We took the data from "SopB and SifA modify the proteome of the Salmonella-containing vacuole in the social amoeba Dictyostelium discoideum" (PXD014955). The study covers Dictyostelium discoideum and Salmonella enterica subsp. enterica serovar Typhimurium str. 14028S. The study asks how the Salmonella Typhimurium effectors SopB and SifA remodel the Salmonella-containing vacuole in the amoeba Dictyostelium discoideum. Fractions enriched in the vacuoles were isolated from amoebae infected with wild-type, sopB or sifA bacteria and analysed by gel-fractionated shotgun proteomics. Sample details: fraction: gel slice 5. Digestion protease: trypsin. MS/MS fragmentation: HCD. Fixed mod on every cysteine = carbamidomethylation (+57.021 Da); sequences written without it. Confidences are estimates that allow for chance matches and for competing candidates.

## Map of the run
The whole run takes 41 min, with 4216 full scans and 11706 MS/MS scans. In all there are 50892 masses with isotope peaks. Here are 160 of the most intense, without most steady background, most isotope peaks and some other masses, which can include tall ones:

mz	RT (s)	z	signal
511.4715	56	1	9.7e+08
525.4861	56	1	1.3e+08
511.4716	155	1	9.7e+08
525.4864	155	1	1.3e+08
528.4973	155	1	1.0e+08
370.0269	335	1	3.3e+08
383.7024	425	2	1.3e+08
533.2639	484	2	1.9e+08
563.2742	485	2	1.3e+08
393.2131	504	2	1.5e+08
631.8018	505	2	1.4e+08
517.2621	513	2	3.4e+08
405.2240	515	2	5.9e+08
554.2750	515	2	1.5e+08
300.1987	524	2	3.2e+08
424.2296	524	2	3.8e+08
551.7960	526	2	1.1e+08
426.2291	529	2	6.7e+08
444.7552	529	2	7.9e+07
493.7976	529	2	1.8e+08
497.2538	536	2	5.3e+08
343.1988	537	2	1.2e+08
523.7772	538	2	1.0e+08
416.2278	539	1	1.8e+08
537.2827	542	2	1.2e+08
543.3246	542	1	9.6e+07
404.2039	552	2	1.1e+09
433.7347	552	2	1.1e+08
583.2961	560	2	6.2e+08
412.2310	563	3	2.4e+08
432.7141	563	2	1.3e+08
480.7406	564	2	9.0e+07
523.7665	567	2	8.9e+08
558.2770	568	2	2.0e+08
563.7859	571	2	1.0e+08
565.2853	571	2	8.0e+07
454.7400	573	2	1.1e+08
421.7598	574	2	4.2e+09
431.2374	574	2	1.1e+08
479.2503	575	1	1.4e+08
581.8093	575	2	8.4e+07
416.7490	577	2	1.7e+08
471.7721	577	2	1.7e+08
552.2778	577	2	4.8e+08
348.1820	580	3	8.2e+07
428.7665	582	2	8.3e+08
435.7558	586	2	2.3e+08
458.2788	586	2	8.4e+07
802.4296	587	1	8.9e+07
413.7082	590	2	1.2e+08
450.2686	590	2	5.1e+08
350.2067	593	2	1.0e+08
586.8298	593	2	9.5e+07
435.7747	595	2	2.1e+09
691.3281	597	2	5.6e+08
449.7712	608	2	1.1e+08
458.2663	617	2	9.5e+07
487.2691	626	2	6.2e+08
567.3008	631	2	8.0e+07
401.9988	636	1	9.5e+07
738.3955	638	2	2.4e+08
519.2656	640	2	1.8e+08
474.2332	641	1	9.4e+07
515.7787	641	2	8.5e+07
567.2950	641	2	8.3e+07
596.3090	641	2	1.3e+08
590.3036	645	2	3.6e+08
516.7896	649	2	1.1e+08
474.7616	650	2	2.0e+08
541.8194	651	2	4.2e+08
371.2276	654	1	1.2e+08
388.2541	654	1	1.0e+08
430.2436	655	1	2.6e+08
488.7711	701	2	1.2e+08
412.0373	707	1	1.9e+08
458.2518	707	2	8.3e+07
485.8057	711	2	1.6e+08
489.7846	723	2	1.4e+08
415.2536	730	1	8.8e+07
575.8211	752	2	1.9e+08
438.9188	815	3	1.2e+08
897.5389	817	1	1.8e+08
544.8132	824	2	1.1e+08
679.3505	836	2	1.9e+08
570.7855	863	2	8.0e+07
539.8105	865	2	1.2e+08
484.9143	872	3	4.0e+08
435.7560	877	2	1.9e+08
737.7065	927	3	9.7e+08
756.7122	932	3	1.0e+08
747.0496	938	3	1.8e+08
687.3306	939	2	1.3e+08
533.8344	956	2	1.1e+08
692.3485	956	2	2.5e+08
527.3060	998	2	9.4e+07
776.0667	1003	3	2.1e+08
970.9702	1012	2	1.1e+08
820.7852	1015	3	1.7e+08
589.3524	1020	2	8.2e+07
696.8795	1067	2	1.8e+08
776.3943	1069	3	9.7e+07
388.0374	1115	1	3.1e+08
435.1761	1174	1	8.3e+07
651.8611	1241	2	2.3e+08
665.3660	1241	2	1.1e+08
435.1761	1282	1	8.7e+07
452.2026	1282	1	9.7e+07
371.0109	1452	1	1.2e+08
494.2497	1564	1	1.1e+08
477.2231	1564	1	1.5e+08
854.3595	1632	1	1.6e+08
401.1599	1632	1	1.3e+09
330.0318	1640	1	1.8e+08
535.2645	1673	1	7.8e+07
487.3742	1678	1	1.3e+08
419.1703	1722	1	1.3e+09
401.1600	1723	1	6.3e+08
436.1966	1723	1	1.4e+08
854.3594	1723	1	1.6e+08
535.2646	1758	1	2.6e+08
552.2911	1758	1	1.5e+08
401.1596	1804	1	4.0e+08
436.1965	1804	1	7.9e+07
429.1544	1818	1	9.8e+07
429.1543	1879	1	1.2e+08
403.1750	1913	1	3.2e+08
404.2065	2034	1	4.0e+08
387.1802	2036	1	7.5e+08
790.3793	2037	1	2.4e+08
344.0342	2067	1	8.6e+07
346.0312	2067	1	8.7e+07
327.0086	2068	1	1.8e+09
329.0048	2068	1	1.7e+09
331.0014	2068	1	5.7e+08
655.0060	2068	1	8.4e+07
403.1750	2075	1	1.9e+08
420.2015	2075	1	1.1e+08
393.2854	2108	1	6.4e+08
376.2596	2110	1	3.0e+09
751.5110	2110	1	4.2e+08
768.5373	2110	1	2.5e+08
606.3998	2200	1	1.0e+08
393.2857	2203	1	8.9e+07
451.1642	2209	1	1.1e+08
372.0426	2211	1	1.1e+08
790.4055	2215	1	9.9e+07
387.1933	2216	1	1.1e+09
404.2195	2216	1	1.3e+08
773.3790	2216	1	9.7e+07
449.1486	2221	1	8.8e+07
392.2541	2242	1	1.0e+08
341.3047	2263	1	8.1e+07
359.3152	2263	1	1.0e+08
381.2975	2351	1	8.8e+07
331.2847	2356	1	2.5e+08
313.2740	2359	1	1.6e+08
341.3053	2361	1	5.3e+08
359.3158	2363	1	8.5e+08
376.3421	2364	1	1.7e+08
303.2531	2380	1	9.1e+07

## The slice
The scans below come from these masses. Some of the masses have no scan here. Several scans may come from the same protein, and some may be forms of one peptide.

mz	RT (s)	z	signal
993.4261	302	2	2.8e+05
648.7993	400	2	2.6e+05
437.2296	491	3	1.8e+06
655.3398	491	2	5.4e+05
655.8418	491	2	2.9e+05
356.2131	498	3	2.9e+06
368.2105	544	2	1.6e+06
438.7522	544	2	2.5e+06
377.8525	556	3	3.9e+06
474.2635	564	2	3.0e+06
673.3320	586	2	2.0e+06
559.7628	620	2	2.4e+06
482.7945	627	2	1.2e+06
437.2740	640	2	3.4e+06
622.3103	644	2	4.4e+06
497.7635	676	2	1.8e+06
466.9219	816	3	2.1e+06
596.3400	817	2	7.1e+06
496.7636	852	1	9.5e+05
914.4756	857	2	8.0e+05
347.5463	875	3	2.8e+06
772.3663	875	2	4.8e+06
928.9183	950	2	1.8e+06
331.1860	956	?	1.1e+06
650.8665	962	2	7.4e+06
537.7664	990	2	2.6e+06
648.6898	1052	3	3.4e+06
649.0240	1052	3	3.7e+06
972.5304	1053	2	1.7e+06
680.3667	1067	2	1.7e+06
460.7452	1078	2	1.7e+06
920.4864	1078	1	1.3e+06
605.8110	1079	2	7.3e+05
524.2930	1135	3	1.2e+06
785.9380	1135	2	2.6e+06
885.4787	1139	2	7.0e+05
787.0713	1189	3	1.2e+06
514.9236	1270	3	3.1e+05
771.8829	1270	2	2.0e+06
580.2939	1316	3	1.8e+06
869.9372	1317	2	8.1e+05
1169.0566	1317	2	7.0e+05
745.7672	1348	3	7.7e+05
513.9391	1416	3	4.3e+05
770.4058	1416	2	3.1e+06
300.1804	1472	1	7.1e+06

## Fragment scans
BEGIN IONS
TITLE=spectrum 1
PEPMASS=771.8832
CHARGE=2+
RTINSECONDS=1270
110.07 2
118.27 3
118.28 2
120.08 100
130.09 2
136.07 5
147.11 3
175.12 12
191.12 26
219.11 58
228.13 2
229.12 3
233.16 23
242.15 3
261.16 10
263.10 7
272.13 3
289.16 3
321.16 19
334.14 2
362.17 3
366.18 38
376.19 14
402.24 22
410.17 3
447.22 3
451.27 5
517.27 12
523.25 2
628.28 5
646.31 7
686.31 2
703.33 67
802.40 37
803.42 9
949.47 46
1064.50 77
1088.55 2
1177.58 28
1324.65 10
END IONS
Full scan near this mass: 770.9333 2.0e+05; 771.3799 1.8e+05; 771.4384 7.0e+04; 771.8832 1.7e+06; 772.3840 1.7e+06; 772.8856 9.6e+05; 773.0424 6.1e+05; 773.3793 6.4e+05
Marked peaks: 175.12 [y1]; 289.16 [y2]; 402.24 [y3]; 517.27 [y4]; 646.31 [y5]; 703.33 [y6]; 802.40 [y7]; 949.47 [y8]; 1064.50 [y9]; 1177.58 [y10]; 1324.65 [y11]; 219.11 [b2]; 366.18 [b3]; 272.13 [y2-17]; 686.31 [y6-17]; 191.12 [a2]; 228.13 [internal IN]; 229.12 [internal ID]; 233.16 [internal FI-28]; 261.16 [internal FI]; 263.10 [internal DF]; 362.17 [internal DFV]; 376.19 [internal FID]; 447.22 [internal AFID]; 523.25 [internal FIDF]; 120.08 [Imm-F]
Proposed peptide: FAFIDFVGEDINR (0.99)
Protein: Coactosin (DDB_G0277615, Q75JY8)

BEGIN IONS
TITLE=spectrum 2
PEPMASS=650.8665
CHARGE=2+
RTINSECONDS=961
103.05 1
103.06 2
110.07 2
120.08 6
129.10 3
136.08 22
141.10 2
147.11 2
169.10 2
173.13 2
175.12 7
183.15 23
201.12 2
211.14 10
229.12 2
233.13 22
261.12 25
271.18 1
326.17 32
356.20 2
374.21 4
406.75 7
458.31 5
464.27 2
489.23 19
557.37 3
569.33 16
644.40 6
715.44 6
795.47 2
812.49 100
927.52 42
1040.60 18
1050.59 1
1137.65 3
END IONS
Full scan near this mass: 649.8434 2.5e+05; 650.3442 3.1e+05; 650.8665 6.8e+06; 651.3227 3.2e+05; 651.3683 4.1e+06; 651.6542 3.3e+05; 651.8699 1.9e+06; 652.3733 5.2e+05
Marked peaks: 175.12 [y1]; 458.31 [y4]; 557.37 [y5]; 644.40 [y6]; 715.44 [y7]; 812.49 [y8]; 406.75 [y8^2]; 927.52 [y9]; 464.27 [y9^2]; 1040.60 [y10]; 1137.65 [y11]; 569.33 [y11^2]; 261.12 [b2]; 374.21 [b3]; 489.23 [b4]; 271.18 [y2-17]; 795.47 [y8-17]; 356.20 [b3-18]; 233.13 [a2]; 141.10 [internal PA-28]; 169.10 [internal PA]; 183.15 [internal PI-28]; 201.12 [internal ID-28]; 211.14 [internal PI]; 229.12 [internal ID]; 326.17 [internal PID]; 136.08 [Imm-Y]
Proposed peptide: YPIDPASVGIIR (0.99)
Protein: Aldehyde dehydrogenase (DDB_G0279613, Q54WJ9)

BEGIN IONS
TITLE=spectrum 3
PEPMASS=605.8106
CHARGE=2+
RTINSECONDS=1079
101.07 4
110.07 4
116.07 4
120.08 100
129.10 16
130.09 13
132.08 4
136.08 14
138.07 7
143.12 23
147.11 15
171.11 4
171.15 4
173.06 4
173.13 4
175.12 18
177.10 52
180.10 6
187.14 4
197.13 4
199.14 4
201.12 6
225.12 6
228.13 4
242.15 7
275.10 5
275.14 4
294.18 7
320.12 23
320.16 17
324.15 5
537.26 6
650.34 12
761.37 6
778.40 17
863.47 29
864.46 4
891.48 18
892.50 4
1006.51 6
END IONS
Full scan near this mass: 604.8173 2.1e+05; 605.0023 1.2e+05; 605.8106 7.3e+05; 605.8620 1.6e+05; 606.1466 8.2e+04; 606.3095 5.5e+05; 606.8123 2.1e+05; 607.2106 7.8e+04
Marked peaks: 147.11 [y1]; 294.18 [y2]; 537.26 [y4]; 650.34 [y5]; 778.40 [y6]; 173.06 [b2]; 320.12 [b3]; 129.10 [y1-18]; 130.09 [y1-17]; 761.37 [y6-17]; 228.13 [internal LN]; 242.15 [internal LQ]; 101.07 [Imm-Q]; 120.08 [Imm-F]
Proposed peptide: DGFLQLNEFK (0.95)
Protein: Calcium-binding EF-hand domain-containing protein (DDB_G0290197, Q54GF3)

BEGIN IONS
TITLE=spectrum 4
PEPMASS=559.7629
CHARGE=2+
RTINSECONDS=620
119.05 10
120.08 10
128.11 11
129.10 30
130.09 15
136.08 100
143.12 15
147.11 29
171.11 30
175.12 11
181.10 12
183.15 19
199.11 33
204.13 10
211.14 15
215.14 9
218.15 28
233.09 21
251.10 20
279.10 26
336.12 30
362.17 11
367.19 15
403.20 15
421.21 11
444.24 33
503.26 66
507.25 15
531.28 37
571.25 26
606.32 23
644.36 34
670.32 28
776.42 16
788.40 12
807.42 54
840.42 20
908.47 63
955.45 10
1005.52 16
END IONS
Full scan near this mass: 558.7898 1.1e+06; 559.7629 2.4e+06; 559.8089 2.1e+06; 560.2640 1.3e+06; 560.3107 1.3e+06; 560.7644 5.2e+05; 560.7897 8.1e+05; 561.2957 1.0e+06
Marked peaks: 147.11 [y1]; 204.13 [y2]; 367.19 [y3]; 571.25 [y5]; 670.32 [y6]; 840.42 [y8]; 955.45 [y9]; 279.10 [b2]; 336.12 [b3]; 129.10 [y1-18]; 130.09 [y1-17]; 507.25 [y5-64]; 606.32 [y6-64]; 776.42 [y8-64]; 251.10 [a2]; 136.08 [Imm-Y]
Proposed peptide: YDGLVGM(+15.99)YGK (0.99)
Protein: Histidine--tRNA ligase, cytoplasmic (hisS, Q86AS6)

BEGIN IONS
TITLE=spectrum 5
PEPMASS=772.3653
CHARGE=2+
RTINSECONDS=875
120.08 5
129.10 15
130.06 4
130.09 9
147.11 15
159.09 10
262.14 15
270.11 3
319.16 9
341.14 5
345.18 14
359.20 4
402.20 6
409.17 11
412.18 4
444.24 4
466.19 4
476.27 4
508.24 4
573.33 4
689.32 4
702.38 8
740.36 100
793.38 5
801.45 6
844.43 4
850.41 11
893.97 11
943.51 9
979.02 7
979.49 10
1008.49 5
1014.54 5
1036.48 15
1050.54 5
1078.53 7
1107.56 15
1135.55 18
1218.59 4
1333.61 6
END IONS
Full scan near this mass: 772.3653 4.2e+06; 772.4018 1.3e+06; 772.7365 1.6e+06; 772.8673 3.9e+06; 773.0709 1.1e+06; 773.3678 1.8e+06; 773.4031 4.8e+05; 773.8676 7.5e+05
Marked peaks: 147.11 [y1]; 793.38 [y8]; 1036.48 [y11]; 345.18 [b3]; 508.24 [b4]; 129.10 [y1-18]; 130.09 [y1-17]; 689.32 [y7-17]
Proposed peptide: KS(+27.99)TYGSVSSPSSSNK (0.20) or KST(+27.99)YGSVSSPSSSNK (0.10)
Protein: Coactosin (DDB_G0277615, Q75JY8), if the peptide is right

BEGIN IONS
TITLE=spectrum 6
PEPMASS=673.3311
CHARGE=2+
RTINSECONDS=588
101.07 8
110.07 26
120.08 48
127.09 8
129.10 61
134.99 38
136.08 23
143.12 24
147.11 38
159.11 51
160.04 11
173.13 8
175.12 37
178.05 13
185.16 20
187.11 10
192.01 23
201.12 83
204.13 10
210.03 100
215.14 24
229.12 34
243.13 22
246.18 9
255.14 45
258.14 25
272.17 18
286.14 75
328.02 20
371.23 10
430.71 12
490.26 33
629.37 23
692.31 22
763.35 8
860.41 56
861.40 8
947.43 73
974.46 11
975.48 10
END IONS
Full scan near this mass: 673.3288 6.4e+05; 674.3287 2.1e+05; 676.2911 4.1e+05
Marked peaks: 147.11 [y1]; 490.26 [y5]; 692.31 [y7]; 763.35 [y8]; 860.41 [y9]; 430.71 [y9^2]; 947.43 [y10]; 229.12 [b2]; 286.14 [b3]; 129.10 [y1-18]; 201.12 [a2]; 258.14 [a3]; 371.23 [internal IGIS]; 101.07 [Imm-Q]
Proposed peptide: DIGISPASN(+0.98)GTGQK (0.95)
Protein: Aldehyde dehydrogenase (DDB_G0279613, Q54WJ9)

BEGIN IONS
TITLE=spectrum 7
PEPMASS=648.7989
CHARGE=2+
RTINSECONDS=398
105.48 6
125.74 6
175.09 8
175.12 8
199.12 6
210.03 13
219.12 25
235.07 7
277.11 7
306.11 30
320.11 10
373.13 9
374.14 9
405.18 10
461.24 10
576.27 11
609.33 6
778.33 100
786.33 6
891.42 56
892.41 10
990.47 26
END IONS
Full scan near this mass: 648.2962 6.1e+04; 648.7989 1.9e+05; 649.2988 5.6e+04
Marked peaks: 175.12 [y1]; 461.24 [y4]; 576.27 [y5]; 778.33 [y7]; 891.42 [y8]; 990.47 [y9]; 306.11 [b3]; 405.18 [b4]; 235.07 [internal SM(+15.99)]
Proposed peptide: ASM(+15.99)VLSDDAQSR isolated at M+1 (0.99)
Protein: Coactosin (DDB_G0277615, Q75JY8)

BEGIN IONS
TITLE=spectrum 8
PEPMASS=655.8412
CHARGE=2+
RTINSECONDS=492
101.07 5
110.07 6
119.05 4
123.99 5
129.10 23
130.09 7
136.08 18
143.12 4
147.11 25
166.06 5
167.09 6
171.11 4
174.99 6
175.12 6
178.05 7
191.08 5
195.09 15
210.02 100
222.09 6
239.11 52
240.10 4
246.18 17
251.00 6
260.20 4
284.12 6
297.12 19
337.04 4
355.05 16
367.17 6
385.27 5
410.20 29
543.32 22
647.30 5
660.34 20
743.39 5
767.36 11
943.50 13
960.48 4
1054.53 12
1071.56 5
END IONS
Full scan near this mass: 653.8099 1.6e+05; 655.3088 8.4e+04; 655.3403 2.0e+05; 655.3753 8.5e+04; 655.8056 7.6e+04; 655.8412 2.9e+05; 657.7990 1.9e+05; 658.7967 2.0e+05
Marked peaks: 147.11 [y1]; 260.20 [y2]; 543.32 [y5]; 743.39 [y7]; 943.50 [y9]; 1071.56 [y10]; 239.11 [b2]; 367.17 [b3]; 767.36 [b7]; 129.10 [y1-18]; 130.09 [y1-17]; 1054.53 [y10-17]; 284.12 [internal PDA]; 101.07 [Imm-Q]; 110.07 [Imm-H]
Proposed peptide: THQSLAEPDAIK isolated at M+1 (0.99)
Protein: Pre-mRNA-processing factor 19 (prp19, Q7KWK5)

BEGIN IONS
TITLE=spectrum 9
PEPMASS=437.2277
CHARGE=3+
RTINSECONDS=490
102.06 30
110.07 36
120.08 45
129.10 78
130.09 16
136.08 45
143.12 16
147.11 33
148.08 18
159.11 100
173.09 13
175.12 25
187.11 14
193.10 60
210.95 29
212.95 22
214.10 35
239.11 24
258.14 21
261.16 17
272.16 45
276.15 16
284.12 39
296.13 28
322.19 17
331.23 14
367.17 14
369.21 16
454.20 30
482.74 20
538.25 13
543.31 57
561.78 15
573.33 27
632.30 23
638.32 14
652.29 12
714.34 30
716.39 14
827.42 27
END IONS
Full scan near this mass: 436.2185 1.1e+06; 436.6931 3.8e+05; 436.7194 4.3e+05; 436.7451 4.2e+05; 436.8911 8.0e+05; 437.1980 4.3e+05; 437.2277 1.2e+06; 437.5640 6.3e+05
Marked peaks: 147.11 [y1]; 331.23 [y3]; 543.31 [y5]; 272.16 [y5^2]; 239.11 [b2]; 367.17 [b3]; 454.20 [b4]; 638.32 [b6]; 129.10 [y1-18]; 130.09 [y1-17]; 284.12 [internal PDA]; 102.06 [Imm-E]; 110.07 [Imm-H]
Proposed peptide: THQSLAEPDAIK (0.85)
Protein: Pre-mRNA-processing factor 19 (prp19, Q7KWK5)

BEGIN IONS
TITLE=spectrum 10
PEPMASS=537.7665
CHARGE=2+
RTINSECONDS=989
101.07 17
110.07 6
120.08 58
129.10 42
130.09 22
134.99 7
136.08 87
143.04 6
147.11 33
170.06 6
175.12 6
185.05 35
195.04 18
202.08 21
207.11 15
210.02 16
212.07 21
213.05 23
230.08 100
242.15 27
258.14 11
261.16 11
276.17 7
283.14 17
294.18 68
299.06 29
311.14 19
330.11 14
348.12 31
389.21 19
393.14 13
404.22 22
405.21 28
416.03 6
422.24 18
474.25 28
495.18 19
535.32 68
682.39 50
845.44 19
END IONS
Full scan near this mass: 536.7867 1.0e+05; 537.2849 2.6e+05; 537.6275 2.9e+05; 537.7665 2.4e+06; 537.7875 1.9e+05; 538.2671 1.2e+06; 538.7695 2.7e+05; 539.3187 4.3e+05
Marked peaks: 147.11 [y1]; 294.18 [y2]; 422.24 [y3]; 535.32 [y4]; 682.39 [y5]; 845.44 [y6]; 230.08 [b2]; 393.14 [b3]; 129.10 [y1-18]; 130.09 [y1-17]; 276.17 [y2-18]; 404.22 [y3-18]; 405.21 [y3-17]; 212.07 [b2-18]; 213.05 [b2-17]; 202.08 [a2]; 242.15 [internal LQ]; 261.16 [internal FL]; 283.14 [internal YF-28]; 311.14 [internal YF]; 389.21 [internal FLQ]; 101.07 [Imm-Q]; 120.08 [Imm-F]; 136.08 [Imm-Y]
Proposed peptide: DNYFLQFK (0.98)
Protein: Counting factor 60 (cf60, Q54PR9)

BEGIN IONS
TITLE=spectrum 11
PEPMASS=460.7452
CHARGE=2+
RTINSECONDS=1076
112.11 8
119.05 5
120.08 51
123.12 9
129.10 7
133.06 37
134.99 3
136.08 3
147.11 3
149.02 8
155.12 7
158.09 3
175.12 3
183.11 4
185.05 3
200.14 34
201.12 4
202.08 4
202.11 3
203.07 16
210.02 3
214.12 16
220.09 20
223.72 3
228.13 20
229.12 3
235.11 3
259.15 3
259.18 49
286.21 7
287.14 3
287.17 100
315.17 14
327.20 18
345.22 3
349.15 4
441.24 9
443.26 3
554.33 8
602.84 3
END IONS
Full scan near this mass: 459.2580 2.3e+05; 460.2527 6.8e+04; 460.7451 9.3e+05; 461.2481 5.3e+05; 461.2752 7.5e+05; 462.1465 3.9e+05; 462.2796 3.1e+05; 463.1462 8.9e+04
Marked peaks: 133.06 [y1]; 220.09 [y2]; 228.13 [b2]; 327.20 [b3]; 441.24 [b4]; 554.33 [b5]; 202.08 [y2-18]; 203.07 [y2-17]; 349.15 [y3-18]; 200.14 [a2]; 214.12 [internal VN]; 235.11 [internal FS]; 120.08 [Imm-F]
Proposed peptide: NIVNIFSN (0.90)
Protein: Pre-mRNA-processing factor 19 (prp19, Q7KWK5)

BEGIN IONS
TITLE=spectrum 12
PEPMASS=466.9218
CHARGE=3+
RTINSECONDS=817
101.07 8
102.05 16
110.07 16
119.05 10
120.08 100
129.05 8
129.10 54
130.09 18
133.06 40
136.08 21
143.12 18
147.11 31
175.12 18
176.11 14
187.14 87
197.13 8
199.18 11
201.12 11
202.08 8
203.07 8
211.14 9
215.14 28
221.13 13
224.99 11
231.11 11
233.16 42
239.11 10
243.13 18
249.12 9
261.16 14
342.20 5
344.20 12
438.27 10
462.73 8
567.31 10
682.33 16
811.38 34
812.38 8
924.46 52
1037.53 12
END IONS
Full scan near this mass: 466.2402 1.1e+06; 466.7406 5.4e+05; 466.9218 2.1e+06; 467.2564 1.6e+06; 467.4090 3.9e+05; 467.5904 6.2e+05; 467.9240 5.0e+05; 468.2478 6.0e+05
Marked peaks: 147.11 [y1]; 438.27 [y3]; 567.31 [y4]; 682.33 [y5]; 811.38 [y6]; 924.46 [y7]; 462.73 [y7^2]; 1037.53 [y8]; 261.16 [b2]; 129.10 [y1-18]; 130.09 [y1-17]; 344.20 [b3-18]; 233.16 [a2]; 187.14 [internal TI-28]; 197.13 [internal TI-18]; 215.14 [internal TI]; 221.13 [internal FT-28]; 231.11 [internal FT-18]; 243.13 [internal LE]; 249.12 [internal FT]; 102.05 [Imm-E]; 120.08 [Imm-F]; 136.08 [Imm-Y]
Proposed peptide: IFTILEDEYKK (0.99)
Protein: Histidine--tRNA ligase, cytoplasmic (hisS, Q86AS6)

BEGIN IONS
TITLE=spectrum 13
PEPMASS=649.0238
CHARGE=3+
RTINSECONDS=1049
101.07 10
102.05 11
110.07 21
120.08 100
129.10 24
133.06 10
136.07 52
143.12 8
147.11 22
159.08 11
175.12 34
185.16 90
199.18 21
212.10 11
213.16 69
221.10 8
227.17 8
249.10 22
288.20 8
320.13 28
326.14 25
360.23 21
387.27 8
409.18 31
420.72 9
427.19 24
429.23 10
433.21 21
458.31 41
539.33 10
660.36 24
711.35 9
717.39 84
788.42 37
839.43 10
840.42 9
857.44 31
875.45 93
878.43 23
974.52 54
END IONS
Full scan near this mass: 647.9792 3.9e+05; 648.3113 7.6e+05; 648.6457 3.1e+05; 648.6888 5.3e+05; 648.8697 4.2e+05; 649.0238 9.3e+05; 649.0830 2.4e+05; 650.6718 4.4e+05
Marked peaks: 175.12 [y1]; 288.20 [y2]; 387.27 [y3]; 458.31 [y4]; 660.36 [y6]; 717.39 [y7]; 788.42 [y8]; 875.45 [y9]; 974.52 [y10]; 213.16 [b2]; 360.23 [b3]; 429.23 [y9-18^2]; 839.43 [b8-18]; 840.42 [b8-17]; 185.16 [a2]; 159.08 [internal SA]; 212.10 [internal PN]; 326.14 [internal PNN]; 427.19 [internal PNNT]; 120.08 [Imm-F]
Proposed peptide: VLFAPNNTIVSAGSDAVIR isolated at M+1 (0.99)
Protein: Pre-mRNA-processing factor 19 (prp19, Q7KWK5)

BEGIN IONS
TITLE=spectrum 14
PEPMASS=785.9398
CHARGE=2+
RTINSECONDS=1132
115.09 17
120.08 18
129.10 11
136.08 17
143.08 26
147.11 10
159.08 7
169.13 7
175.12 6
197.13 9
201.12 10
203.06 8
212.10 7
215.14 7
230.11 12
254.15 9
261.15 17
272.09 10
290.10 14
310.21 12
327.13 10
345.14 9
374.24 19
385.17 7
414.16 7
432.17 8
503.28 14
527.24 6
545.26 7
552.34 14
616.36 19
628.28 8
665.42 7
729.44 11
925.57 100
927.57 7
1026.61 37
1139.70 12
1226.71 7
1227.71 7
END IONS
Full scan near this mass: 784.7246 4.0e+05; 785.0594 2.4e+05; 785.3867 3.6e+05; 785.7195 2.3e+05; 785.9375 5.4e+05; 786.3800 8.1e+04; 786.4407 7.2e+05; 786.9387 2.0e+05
Marked peaks: 147.11 [y1]; 261.15 [y3]; 374.24 [y4]; 503.28 [y5]; 616.36 [y6]; 729.44 [y7]; 925.57 [y9]; 1026.61 [y10]; 1139.70 [y11]; 143.08 [b2]; 230.11 [b3]; 345.14 [b4]; 432.17 [b5]; 545.26 [b6]; 129.10 [y1-18]; 212.10 [b3-18]; 327.13 [b4-18]; 414.16 [b5-18]; 527.24 [b6-18]; 115.09 [a2]; 159.08 [internal AS]; 169.13 [internal PV-28]; 197.13 [internal PV]; 201.12 [internal SL]; 203.06 [internal SD]; 215.14 [internal LT]; 272.09 [internal SDS-18]; 290.10 [internal SDS]; 310.21 [internal PVI]; 552.34 [internal PVILE]; 665.42 [internal PVILEL]
Proposed peptide: AASDSLTPVILELGGK (0.99)
Protein: Aldehyde dehydrogenase (DDB_G0279613, Q54WJ9)

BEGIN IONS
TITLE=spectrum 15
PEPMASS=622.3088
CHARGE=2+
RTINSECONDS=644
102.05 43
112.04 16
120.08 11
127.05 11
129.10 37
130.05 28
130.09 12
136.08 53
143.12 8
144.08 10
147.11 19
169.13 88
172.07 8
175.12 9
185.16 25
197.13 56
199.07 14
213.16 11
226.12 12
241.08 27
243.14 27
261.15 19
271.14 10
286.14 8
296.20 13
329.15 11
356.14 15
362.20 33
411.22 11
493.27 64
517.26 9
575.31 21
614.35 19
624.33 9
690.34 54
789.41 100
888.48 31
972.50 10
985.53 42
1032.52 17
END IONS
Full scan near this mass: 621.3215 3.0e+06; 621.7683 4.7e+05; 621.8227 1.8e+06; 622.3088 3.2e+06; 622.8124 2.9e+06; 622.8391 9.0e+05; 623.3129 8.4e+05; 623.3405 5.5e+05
Marked peaks: 147.11 [y1]; 261.15 [y2]; 362.20 [y3]; 575.31 [y5]; 690.34 [y6]; 789.41 [y7]; 888.48 [y8]; 985.53 [y9]; 493.27 [y9^2]; 130.05 [b1]; 356.14 [b3]; 129.10 [y1-18]; 130.09 [y1-17]; 243.14 [y2-18]; 241.08 [b2-18]; 102.05 [a1]; 169.13 [internal PV-28]; 197.13 [internal PV]; 296.20 [internal PVV]; 329.15 [internal VDN]; 411.22 [internal PVVD]; 624.33 [internal PVVDNV]
Proposed peptide: (+42.01)-SEPVVDNVTNK (0.99)
Protein: Histidine--tRNA ligase, cytoplasmic (hisS, Q86AS6)

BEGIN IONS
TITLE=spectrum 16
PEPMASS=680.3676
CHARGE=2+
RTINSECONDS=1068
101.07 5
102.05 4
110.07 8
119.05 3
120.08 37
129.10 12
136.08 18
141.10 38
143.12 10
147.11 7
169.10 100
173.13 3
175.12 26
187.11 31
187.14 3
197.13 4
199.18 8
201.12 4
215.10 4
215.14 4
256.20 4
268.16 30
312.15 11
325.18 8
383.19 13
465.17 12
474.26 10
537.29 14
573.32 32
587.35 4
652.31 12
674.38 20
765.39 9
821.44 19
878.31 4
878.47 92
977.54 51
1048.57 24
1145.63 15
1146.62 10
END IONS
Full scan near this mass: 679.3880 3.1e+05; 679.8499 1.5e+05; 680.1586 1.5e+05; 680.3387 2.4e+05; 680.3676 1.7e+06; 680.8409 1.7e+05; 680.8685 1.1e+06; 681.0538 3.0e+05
Marked peaks: 175.12 [y1]; 474.26 [y4]; 587.35 [y5]; 674.38 [y6]; 821.44 [y7]; 878.47 [y8]; 977.54 [y9]; 1048.57 [y10]; 1145.63 [y11]; 573.32 [y11^2]; 215.10 [b2]; 312.15 [b3]; 383.19 [b4]; 187.11 [a2]; 141.10 [internal PA-28]; 169.10 [internal PA]; 173.13 [internal SI-28]; 197.13 [internal VP]; 201.12 [internal SI]; 268.16 [internal VPA]; 325.18 [internal PAVG]; 102.05 [Imm-E]; 120.08 [Imm-F]
Proposed peptide: DVPAVGFSIGIER (0.99)
Protein: Histidine--tRNA ligase, cytoplasmic (hisS, Q86AS6)

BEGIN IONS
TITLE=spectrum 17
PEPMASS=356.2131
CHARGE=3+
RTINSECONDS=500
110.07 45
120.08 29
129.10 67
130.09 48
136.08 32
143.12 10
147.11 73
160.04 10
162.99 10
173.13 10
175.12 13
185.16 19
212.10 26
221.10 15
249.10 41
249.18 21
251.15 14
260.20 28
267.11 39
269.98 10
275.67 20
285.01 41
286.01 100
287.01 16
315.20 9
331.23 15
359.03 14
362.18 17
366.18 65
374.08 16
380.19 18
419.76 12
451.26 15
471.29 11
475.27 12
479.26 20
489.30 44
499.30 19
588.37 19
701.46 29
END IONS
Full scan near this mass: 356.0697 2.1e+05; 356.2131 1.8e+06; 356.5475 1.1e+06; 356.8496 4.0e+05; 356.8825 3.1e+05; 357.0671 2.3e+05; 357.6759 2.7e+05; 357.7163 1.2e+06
Marked peaks: 147.11 [y1]; 260.20 [y2]; 331.23 [y3]; 489.30 [y5]; 588.37 [y6]; 701.46 [y7]; 419.76 [y8^2]; 366.18 [b3]; 479.26 [b4]; 129.10 [y1-18]; 130.09 [y1-17]; 471.29 [y5-18]; 475.27 [y9-18^2]; 451.26 [a4]; 362.18 [internal EHL-18]; 380.19 [internal EHL]; 110.07 [Imm-H]
Proposed peptide: VEHLVGTAIK (0.99)
Protein: Aldehyde dehydrogenase (DDB_G0279613, Q54WJ9)

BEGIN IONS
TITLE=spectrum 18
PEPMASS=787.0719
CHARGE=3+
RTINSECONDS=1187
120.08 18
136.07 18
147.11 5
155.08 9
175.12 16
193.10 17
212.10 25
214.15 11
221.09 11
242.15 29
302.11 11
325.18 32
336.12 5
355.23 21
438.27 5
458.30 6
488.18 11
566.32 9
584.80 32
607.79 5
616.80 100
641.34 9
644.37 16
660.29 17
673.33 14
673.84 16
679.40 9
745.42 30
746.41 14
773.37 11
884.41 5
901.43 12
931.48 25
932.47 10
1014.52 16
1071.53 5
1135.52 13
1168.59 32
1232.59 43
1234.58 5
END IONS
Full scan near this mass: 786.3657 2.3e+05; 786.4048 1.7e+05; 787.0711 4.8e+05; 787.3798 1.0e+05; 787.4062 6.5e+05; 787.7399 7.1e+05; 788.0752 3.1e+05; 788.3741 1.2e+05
Marked peaks: 175.12 [y1]; 458.30 [y4]; 644.37 [y6]; 745.42 [y7]; 931.48 [y9]; 1135.52 [y11]; 1232.59 [y12]; 616.80 [y12^2]; 673.33 [y13^2]; 221.09 [b2]; 336.12 [b3]; 660.29 [b6]; 773.37 [b7]; 901.43 [b8]; 1014.52 [b9]; 1071.53 [y11-64]; 1168.59 [y12-64]; 584.80 [y12-64^2]; 607.79 [y12-18^2]; 641.34 [y13-64^2]; 884.41 [b8-17]; 193.10 [a2]; 155.08 [internal PG]; 212.10 [internal PN]; 214.15 [internal IQ-28]; 242.15 [internal IQ]; 302.11 [internal PGM(+15.99)]; 325.18 [internal PNL]; 355.23 [internal LIQ]; 438.27 [internal PNLI]; 488.18 [internal PGM(+15.99)GE]; 566.32 [internal PNLIQ]; 136.07 [Imm-Y]; 673.84 [y13^2+i]
Proposed peptide: GYDPNLIQILPGM(+15.99)GETGEALVR (0.99)
Protein: Aldehyde dehydrogenase (DDB_G0279613, Q54WJ9)

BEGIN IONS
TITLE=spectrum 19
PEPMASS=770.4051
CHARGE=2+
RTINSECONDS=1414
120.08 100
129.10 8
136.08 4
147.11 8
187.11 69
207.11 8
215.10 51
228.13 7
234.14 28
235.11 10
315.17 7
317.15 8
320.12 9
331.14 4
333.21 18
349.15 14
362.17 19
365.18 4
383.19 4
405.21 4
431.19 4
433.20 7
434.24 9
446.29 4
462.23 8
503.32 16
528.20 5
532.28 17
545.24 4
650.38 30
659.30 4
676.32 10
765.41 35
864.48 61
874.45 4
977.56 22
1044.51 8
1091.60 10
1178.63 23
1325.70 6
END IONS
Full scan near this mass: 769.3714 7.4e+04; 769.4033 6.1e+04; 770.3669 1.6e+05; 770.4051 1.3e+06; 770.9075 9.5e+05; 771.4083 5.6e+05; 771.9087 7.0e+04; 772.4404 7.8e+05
Marked peaks: 147.11 [y1]; 234.14 [y2]; 333.21 [y3]; 446.29 [y4]; 503.32 [y5]; 650.38 [y6]; 765.41 [y7]; 864.48 [y8]; 977.56 [y9]; 1091.60 [y10]; 1178.63 [y11]; 1325.70 [y12]; 215.10 [b2]; 362.17 [b3]; 676.32 [b6]; 129.10 [y1-18]; 431.19 [b4-18]; 545.24 [b5-18]; 659.30 [b6-17]; 187.11 [a2]; 207.11 [internal FS-28]; 228.13 [internal NI]; 235.11 [internal FS]; 315.17 [internal SNI]; 320.12 [internal DFG]; 331.14 [internal FSN-18]; 349.15 [internal FSN]; 433.20 [internal DFGL]; 462.23 [internal FSNI]; 120.08 [Imm-F]
Proposed peptide: DVFSNIVDFGLVSK (0.99)
Protein: Uncharacterized protein (DDB_G0283127, Q54RI2)

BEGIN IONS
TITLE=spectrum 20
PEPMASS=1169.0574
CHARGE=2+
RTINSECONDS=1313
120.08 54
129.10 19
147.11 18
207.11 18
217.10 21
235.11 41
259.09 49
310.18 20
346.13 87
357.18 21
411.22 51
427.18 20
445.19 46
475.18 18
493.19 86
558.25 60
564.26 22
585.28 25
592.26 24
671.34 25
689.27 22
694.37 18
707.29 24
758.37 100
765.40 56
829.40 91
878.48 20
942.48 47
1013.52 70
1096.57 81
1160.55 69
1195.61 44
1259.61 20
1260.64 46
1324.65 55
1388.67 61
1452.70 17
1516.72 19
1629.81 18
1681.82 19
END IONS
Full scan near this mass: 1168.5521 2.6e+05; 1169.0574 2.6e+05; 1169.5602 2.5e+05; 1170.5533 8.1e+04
Marked peaks: nothing assigned
Proposed peptide: not identified

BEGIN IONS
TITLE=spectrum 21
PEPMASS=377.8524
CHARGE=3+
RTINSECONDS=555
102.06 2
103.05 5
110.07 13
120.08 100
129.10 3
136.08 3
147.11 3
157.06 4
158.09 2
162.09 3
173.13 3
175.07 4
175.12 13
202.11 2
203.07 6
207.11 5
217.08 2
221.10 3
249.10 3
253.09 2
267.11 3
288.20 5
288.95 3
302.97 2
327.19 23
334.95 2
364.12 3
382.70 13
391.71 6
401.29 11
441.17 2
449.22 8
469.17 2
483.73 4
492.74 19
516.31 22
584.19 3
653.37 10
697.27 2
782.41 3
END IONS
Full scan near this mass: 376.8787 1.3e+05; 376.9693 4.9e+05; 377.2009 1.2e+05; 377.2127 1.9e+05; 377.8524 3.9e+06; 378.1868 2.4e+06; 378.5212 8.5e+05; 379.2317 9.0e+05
Marked peaks: 175.12 [y1]; 288.20 [y2]; 401.29 [y3]; 516.31 [y4]; 653.37 [y5]; 327.19 [y5^2]; 782.41 [y6]; 391.71 [y6^2]; 449.22 [y7^2]; 492.74 [y8^2]; 158.09 [y1-17]; 382.70 [y6-18^2]; 483.73 [y8-18^2]; 207.11 [a2]; 175.07 [internal SD-28]; 203.07 [internal SD]; 249.10 [internal EH-18]; 253.09 [internal HD]; 267.11 [internal EH]; 469.17 [internal SDEH]; 102.06 [Imm-E]; 110.07 [Imm-H]; 120.08 [Imm-F]
Proposed peptide: FSDEHDLIR (0.99)
Protein: Aldehyde dehydrogenase (DDB_G0279613, Q54WJ9)

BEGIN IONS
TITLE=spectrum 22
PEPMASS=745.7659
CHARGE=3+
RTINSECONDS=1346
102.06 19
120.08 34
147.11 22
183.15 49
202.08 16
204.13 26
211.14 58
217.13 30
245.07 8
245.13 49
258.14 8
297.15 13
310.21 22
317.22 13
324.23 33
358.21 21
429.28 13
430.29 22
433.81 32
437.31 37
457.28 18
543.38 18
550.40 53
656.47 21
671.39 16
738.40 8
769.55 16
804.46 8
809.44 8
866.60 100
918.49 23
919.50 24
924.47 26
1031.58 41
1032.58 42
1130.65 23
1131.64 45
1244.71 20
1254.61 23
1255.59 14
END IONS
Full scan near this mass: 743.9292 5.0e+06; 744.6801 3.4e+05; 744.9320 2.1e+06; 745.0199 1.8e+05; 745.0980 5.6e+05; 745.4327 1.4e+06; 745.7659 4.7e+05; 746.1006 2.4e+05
Marked peaks: 147.11 [y1]; 204.13 [y2]; 317.22 [y3]; 430.29 [y4]; 543.38 [y5]; 656.47 [y6]; 769.55 [y7]; 866.60 [y8]; 433.81 [y8^2]; 211.14 [b2]; 738.40 [b7]; 809.44 [b8]; 924.47 [b9]; 1254.61 [b12]; 183.15 [a2]; 202.08 [internal SN]; 245.07 [internal DE]; 297.15 [internal PAQ]; 324.23 [internal IPL]; 437.31 [internal IPLI]; 550.40 [internal PLIII]; 102.06 [Imm-E]
Proposed peptide: LPAQLNTADESNIPLIIIIGK isolated at M+2 (0.98)
Protein: Histidine--tRNA ligase, cytoplasmic (hisS, Q86AS6)

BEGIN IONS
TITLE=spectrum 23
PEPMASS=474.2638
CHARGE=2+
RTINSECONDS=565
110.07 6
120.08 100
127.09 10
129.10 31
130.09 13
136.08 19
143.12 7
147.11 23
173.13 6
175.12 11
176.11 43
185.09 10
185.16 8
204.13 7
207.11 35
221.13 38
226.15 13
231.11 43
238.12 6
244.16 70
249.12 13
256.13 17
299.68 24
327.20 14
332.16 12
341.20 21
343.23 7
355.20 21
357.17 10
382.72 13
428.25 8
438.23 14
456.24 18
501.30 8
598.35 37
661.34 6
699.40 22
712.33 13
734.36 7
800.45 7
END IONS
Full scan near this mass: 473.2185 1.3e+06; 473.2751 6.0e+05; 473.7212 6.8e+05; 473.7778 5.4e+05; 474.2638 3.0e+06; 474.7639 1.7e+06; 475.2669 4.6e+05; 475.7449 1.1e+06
Marked peaks: 147.11 [y1]; 244.16 [y2]; 343.23 [y3]; 501.30 [y5]; 598.35 [y6]; 299.68 [y6^2]; 699.40 [y7]; 800.45 [y8]; 249.12 [b2]; 129.10 [y1-18]; 130.09 [y1-17]; 226.15 [y2-18]; 341.20 [y7-18^2]; 231.11 [b2-18]; 332.16 [b3-18]; 221.13 [a2]; 185.09 [internal PS]; 238.12 [internal PSA-18]; 256.13 [internal PSA]; 355.20 [internal PSAV]; 357.17 [internal TPSA]; 120.08 [Imm-F]
Proposed peptide: FTTPSAVPK (0.99)
Protein: Coactosin (DDB_G0277615, Q75JY8)

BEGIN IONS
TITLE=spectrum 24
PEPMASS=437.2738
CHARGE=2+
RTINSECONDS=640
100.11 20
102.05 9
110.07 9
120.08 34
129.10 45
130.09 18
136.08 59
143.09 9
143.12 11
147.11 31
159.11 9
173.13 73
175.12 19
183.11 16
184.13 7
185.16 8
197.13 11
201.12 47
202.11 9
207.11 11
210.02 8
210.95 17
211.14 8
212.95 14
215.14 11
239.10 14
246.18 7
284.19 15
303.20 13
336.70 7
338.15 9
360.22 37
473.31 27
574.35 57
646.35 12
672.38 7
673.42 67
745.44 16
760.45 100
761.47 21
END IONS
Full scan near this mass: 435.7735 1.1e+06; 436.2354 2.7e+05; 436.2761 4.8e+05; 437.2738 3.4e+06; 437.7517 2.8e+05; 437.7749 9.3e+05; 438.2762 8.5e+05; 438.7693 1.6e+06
Marked peaks: 147.11 [y1]; 246.18 [y2]; 303.20 [y3]; 360.22 [y4]; 473.31 [y5]; 574.35 [y6]; 673.42 [y7]; 760.45 [y8]; 201.12 [b2]; 129.10 [y1-18]; 130.09 [y1-17]; 183.11 [b2-18]; 173.13 [a2]; 197.13 [internal TI-18]; 215.14 [internal TI]
Proposed peptide: ISVTIGGVK (0.99)
Protein: Coactosin (DDB_G0277615, Q75JY8)

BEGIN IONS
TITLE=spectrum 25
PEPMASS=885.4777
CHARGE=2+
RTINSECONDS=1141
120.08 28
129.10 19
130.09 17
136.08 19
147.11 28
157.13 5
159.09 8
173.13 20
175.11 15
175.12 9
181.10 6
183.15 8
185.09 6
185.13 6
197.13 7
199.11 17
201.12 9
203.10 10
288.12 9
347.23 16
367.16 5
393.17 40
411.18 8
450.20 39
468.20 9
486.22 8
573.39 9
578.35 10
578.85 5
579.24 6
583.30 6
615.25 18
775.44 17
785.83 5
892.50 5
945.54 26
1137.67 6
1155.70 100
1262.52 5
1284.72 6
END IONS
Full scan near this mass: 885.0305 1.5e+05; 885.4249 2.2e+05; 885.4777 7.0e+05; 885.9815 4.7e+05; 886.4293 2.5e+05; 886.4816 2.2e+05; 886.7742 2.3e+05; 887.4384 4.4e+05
Marked peaks: 147.11 [y1]; 347.23 [y3]; 573.39 [y5]; 775.44 [y7]; 945.54 [y9]; 1155.70 [y11]; 578.35 [y11^2]; 1284.72 [y12]; 486.22 [b5]; 615.25 [b6]; 129.10 [y1-18]; 130.09 [y1-17]; 1137.67 [y11-18]; 411.18 [b4-18]; 468.20 [b5-18]; 199.11 [a2]; 173.13 [internal LS-28]; 175.11 [internal TT-28]; 201.12 [internal LS]; 203.10 [internal TT]; 288.12 [internal TGE]; 583.30 [internal PLGLSD]
Proposed peptide: EPTTGEPLGLSDLITVK (0.90)
Protein: Pre-mRNA-processing factor 19 (prp19, Q7KWK5)

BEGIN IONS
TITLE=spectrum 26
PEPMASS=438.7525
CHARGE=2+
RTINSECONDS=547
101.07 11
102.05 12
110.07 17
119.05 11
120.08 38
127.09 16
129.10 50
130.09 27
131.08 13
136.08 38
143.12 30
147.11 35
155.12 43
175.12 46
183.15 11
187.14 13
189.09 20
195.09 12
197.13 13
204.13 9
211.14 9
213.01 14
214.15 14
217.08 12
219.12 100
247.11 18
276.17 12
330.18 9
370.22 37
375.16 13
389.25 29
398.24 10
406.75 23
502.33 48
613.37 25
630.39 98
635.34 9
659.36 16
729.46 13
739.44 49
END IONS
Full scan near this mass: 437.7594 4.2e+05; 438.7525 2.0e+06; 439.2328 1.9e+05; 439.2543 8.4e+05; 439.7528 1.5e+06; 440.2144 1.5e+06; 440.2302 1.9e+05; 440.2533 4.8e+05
Marked peaks: 175.12 [y1]; 276.17 [y2]; 389.25 [y3]; 502.33 [y4]; 630.39 [y5]; 729.46 [y6]; 247.11 [b2]; 375.16 [b3]; 613.37 [y5-17]; 219.12 [a2]; 406.75 [prec-64^2]; 101.07 [Imm-Q]
Proposed peptide: M(+15.99)VQILTR (0.99)
Protein: Counting factor 60 (cf60, Q54PR9)

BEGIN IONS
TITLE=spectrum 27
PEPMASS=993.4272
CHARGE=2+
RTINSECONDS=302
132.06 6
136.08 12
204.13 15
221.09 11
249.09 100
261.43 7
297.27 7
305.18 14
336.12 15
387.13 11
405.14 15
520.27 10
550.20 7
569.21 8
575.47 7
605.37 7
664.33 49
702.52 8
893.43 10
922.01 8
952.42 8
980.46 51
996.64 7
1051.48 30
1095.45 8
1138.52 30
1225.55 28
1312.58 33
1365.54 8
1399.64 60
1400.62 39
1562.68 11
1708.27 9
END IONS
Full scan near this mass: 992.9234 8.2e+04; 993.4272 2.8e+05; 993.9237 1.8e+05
Marked peaks: 204.13 [y2]; 305.18 [y3]; 520.27 [y5]; 664.33 [y7]; 893.43 [y9]; 980.46 [y10]; 1051.48 [y11]; 1138.52 [y12]; 1225.55 [y13]; 1312.58 [y14]; 1399.64 [y15]; 1562.68 [y16]; 249.09 [b2]; 336.12 [b3]; 405.14 [b4-18]; 221.09 [a2]; 136.08 [Imm-Y]
Proposed peptide: M(+15.99)TSSYSSSSASTQGSNTTGK isolated at M+1 (0.99)
Protein: Coactosin (DDB_G0277615, Q75JY8)

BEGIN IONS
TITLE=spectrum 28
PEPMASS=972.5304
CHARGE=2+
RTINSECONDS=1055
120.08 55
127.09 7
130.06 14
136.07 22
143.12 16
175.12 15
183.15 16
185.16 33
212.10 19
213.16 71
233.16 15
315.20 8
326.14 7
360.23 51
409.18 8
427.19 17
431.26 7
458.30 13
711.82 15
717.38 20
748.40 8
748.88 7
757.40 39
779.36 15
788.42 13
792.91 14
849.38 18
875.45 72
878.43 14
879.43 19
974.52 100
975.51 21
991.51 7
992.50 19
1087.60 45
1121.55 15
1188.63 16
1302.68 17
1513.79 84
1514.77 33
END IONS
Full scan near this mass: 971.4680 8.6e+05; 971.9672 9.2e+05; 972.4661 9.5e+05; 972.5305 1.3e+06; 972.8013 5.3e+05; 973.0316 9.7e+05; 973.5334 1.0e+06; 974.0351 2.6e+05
Marked peaks: 175.12 [y1]; 458.30 [y4]; 717.38 [y7]; 788.42 [y8]; 875.45 [y9]; 974.52 [y10]; 1087.60 [y11]; 1302.68 [y13]; 1513.79 [y15]; 757.40 [y15^2]; 792.91 [y16^2]; 213.16 [b2]; 360.23 [b3]; 431.26 [b4]; 748.40 [y15-18^2]; 748.88 [y15-17^2]; 185.16 [a2]; 212.10 [internal PN]; 326.14 [internal PNN]; 427.19 [internal PNNT]; 120.08 [Imm-F]
Proposed peptide: VLFAPNNTIVSAGSDAVIR (0.99)
Protein: Pre-mRNA-processing factor 19 (prp19, Q7KWK5)

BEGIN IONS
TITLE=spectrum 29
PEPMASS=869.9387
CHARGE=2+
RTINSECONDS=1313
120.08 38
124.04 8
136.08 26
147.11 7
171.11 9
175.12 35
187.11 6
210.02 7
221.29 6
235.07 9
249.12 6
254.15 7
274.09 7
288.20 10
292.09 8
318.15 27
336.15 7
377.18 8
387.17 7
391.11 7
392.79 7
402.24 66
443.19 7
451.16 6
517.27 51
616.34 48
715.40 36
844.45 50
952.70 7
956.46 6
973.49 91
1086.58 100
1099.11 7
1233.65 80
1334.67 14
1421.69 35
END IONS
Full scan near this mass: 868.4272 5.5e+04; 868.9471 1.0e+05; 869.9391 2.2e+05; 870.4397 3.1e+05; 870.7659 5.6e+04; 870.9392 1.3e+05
Marked peaks: 175.12 [y1]; 288.20 [y2]; 402.24 [y3]; 517.27 [y4]; 616.34 [y5]; 715.40 [y6]; 844.45 [y7]; 973.49 [y8]; 1086.58 [y9]; 1233.65 [y10]; 1334.67 [y11]; 171.11 [b2]; 318.15 [b3]; 956.46 [y8-17]; 254.15 [b3-64]; 387.17 [b4-18]; 235.07 [internal M(+15.99)S]; 249.12 [internal TF]; 274.09 [internal GM(+15.99)S-18]; 292.09 [internal GM(+15.99)S]; 336.15 [internal STF]; 120.08 [Imm-F]
Proposed peptide: LGM(+15.99)STFLEEVVDNIR (0.99)
Protein: Counting factor 60 (cf60, Q54PR9)

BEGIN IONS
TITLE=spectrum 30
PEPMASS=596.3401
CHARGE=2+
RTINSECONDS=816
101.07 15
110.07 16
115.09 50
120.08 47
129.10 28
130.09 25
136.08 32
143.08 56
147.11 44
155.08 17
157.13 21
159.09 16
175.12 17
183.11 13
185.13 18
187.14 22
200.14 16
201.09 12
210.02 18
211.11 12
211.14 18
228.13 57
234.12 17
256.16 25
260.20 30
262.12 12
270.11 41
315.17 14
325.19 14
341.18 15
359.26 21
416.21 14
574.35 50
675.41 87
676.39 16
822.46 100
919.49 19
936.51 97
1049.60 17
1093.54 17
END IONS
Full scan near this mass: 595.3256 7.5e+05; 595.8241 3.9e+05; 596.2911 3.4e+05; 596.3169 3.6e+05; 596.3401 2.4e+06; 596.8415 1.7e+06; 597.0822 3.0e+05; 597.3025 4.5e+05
Marked peaks: 147.11 [y1]; 260.20 [y2]; 359.26 [y3]; 574.35 [y5]; 675.41 [y6]; 822.46 [y7]; 936.51 [y8]; 1049.60 [y9]; 143.08 [b2]; 256.16 [b3]; 129.10 [y1-18]; 130.09 [y1-17]; 919.49 [y8-17]; 115.09 [a2]; 157.13 [internal AL-28]; 185.13 [internal AL]; 200.14 [internal LN-28]; 228.13 [internal LN]; 234.12 [internal NF-28]; 262.12 [internal NF]; 315.17 [internal SQV]; 416.21 [internal TSQV]; 101.07 [Imm-Q]; 120.08 [Imm-F]
Proposed peptide: AALNFTSQVIK (0.99)
Protein: Aldehyde dehydrogenase (DDB_G0279613, Q54WJ9)

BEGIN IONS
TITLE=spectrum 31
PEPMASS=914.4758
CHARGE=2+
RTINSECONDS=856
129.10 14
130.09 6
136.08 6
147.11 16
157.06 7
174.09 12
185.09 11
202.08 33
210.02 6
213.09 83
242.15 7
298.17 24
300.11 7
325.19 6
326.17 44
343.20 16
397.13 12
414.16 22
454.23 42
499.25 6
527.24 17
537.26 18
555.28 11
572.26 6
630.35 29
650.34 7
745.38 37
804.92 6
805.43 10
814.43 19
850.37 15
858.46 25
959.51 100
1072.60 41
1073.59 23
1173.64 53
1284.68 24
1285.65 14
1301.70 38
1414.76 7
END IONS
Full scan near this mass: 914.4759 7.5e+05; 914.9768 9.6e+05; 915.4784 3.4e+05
Marked peaks: 147.11 [y1]; 630.35 [y5]; 745.38 [y6]; 858.46 [y7]; 959.51 [y8]; 1072.60 [y9]; 1173.64 [y10]; 1301.70 [y11]; 202.08 [b2]; 414.16 [b4]; 527.24 [b5]; 129.10 [y1-18]; 130.09 [y1-17]; 1284.68 [y11-17]; 804.92 [y14-18^2]; 805.43 [y14-17^2]; 397.13 [b4-17]; 174.09 [a2]; 499.25 [a5]; 185.09 [internal SP]; 213.09 [internal PD]; 242.15 [internal IQ]; 325.19 [internal IQT-18]; 326.17 [internal PDI]; 343.20 [internal IQT]; 454.23 [internal PDIQ]; 555.28 [internal PDIQT]
Proposed peptide: NSPDIQTITLDNQQIK (0.99)
Protein: Pre-mRNA-processing factor 19 (prp19, Q7KWK5)

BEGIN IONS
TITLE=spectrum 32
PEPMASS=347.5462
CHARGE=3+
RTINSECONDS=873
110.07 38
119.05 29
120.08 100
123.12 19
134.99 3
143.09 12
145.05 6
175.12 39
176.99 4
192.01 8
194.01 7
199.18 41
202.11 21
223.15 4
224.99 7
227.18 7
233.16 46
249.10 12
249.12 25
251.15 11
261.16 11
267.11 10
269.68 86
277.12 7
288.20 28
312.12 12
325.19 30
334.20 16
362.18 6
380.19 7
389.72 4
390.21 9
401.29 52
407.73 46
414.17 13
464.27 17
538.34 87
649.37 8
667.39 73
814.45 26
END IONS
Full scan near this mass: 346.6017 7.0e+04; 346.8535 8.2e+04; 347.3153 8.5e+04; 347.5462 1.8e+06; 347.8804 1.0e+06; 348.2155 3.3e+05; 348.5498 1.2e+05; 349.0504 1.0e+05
Marked peaks: 175.12 [y1]; 288.20 [y2]; 401.29 [y3]; 538.34 [y4]; 269.68 [y4^2]; 667.39 [y5]; 334.20 [y5^2]; 814.45 [y6]; 407.73 [y6^2]; 464.27 [y7^2]; 227.18 [b2]; 261.16 [y4-17^2]; 649.37 [y5-18]; 325.19 [y5-18^2]; 199.18 [a2]; 223.15 [internal HL-28]; 249.10 [internal EH-18]; 249.12 [internal FE-28]; 251.15 [internal HL]; 267.11 [internal EH]; 277.12 [internal FE]; 362.18 [internal EHL-18]; 380.19 [internal EHL]; 414.17 [internal FEH]; 110.07 [Imm-H]; 120.08 [Imm-F]
Proposed peptide: ILFEHLLR (0.99)
Protein: Aldehyde dehydrogenase (DDB_G0279613, Q54WJ9)

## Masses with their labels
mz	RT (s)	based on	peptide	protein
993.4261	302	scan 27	M(+15.99)TSSYSSSSASTQGSNTTGK isolated at M+1	Coactosin (Q75JY8)
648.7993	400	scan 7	ASM(+15.99)VLSDDAQSR isolated at M+1	Coactosin (Q75JY8)
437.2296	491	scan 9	THQSLAEPDAIK	prp19
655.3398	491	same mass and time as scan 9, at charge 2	THQSLAEPDAIK	prp19
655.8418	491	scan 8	THQSLAEPDAIK isolated at M+1	prp19
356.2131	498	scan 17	VEHLVGTAIK	Aldehyde dehydrogenase (Q54WJ9)
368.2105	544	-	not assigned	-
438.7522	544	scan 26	M(+15.99)VQILTR	cf60
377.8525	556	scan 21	FSDEHDLIR	Aldehyde dehydrogenase (Q54WJ9)
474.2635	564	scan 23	FTTPSAVPK	Coactosin (Q75JY8)
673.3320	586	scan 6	DIGISPASN(+0.98)GTGQK	Aldehyde dehydrogenase (Q54WJ9)
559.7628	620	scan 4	YDGLVGM(+15.99)YGK	hisS
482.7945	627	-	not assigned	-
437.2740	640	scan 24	ISVTIGGVK	Coactosin (Q75JY8)
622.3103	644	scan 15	(+42.01)-SEPVVDNVTNK	hisS
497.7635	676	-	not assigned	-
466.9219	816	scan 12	IFTILEDEYKK	hisS
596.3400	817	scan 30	AALNFTSQVIK	Aldehyde dehydrogenase (Q54WJ9)
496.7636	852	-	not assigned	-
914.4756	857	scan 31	NSPDIQTITLDNQQIK	prp19
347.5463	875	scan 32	ILFEHLLR	Aldehyde dehydrogenase (Q54WJ9)
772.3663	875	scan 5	KS(+27.99)TYGSVSSPSSSNK (only a guess)	Coactosin (Q75JY8), if the peptide is right
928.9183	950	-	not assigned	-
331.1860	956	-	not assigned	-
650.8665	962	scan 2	YPIDPASVGIIR	Aldehyde dehydrogenase (Q54WJ9)
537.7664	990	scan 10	DNYFLQFK	cf60
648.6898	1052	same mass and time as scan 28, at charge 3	VLFAPNNTIVSAGSDAVIR	prp19
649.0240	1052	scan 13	VLFAPNNTIVSAGSDAVIR isolated at M+1	prp19
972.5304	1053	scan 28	VLFAPNNTIVSAGSDAVIR	prp19
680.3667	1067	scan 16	DVPAVGFSIGIER	hisS
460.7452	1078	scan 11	NIVNIFSN	prp19
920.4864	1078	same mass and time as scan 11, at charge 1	NIVNIFSN	prp19
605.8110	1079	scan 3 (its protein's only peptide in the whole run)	DGFLQLNEFK	Calcium-binding EF-hand domain-containing protein (Q54GF3) (rests on one peptide)
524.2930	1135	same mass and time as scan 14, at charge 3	AASDSLTPVILELGGK	Aldehyde dehydrogenase (Q54WJ9)
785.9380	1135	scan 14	AASDSLTPVILELGGK	Aldehyde dehydrogenase (Q54WJ9)
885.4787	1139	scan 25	EPTTGEPLGLSDLITVK	prp19
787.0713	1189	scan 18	GYDPNLIQILPGM(+15.99)GETGEALVR	Aldehyde dehydrogenase (Q54WJ9)
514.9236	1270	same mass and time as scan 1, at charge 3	FAFIDFVGEDINR	Coactosin (Q75JY8)
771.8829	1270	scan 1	FAFIDFVGEDINR	Coactosin (Q75JY8)
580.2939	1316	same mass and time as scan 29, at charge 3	LGM(+15.99)STFLEEVVDNIR	cf60
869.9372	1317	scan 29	LGM(+15.99)STFLEEVVDNIR	cf60
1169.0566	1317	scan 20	not assigned	-
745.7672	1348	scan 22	LPAQLNTADESNIPLIIIIGK isolated at M+2	hisS
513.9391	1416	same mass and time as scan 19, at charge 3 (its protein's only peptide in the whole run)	DVFSNIVDFGLVSK	Uncharacterized protein (Q54RI2) (rests on one peptide)
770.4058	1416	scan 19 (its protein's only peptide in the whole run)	DVFSNIVDFGLVSK	Uncharacterized protein (Q54RI2) (rests on one peptide)
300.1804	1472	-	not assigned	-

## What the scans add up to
- Scans 1, 7, 23, 24 and 27: 5 peptides of Coactosin (DDB_G0277615, Q75JY8). These scans cover residues 99-107, 322-333, 339-358, 367-375 and 457-469 of its 522 residues. Scan 5 may belong here too.
- Scans 2, 6, 14, 17, 18, 21, 30 and 32: 8 peptides of Aldehyde dehydrogenase (DDB_G0279613, Q54WJ9). These scans cover residues 54-67, 234-241, 248-269, 290-305, 386-395, 445-453, 545-556 and 573-583 of its 589 residues.
- Scans 4, 12, 15, 16 and 22: 5 peptides of Histidine--tRNA ligase, cytoplasmic (hisS, Q86AS6). These scans cover residues 2-12, 339-348, 350-373 and 422-442 of its 481 residues.
- Scans 8, 9, 11, 13, 25, 28 and 31: 5 peptides of Pre-mRNA-processing factor 19 (prp19, Q7KWK5). These scans cover residues 38-54, 194-205, 266-284, 429-444 and 507-514 of its 514 residues.
- Scans 10, 26 and 29: 3 peptides of Counting factor 60 (cf60, Q54PR9). These scans cover residues 46-52, 300-314 and 365-372 of its 416 residues.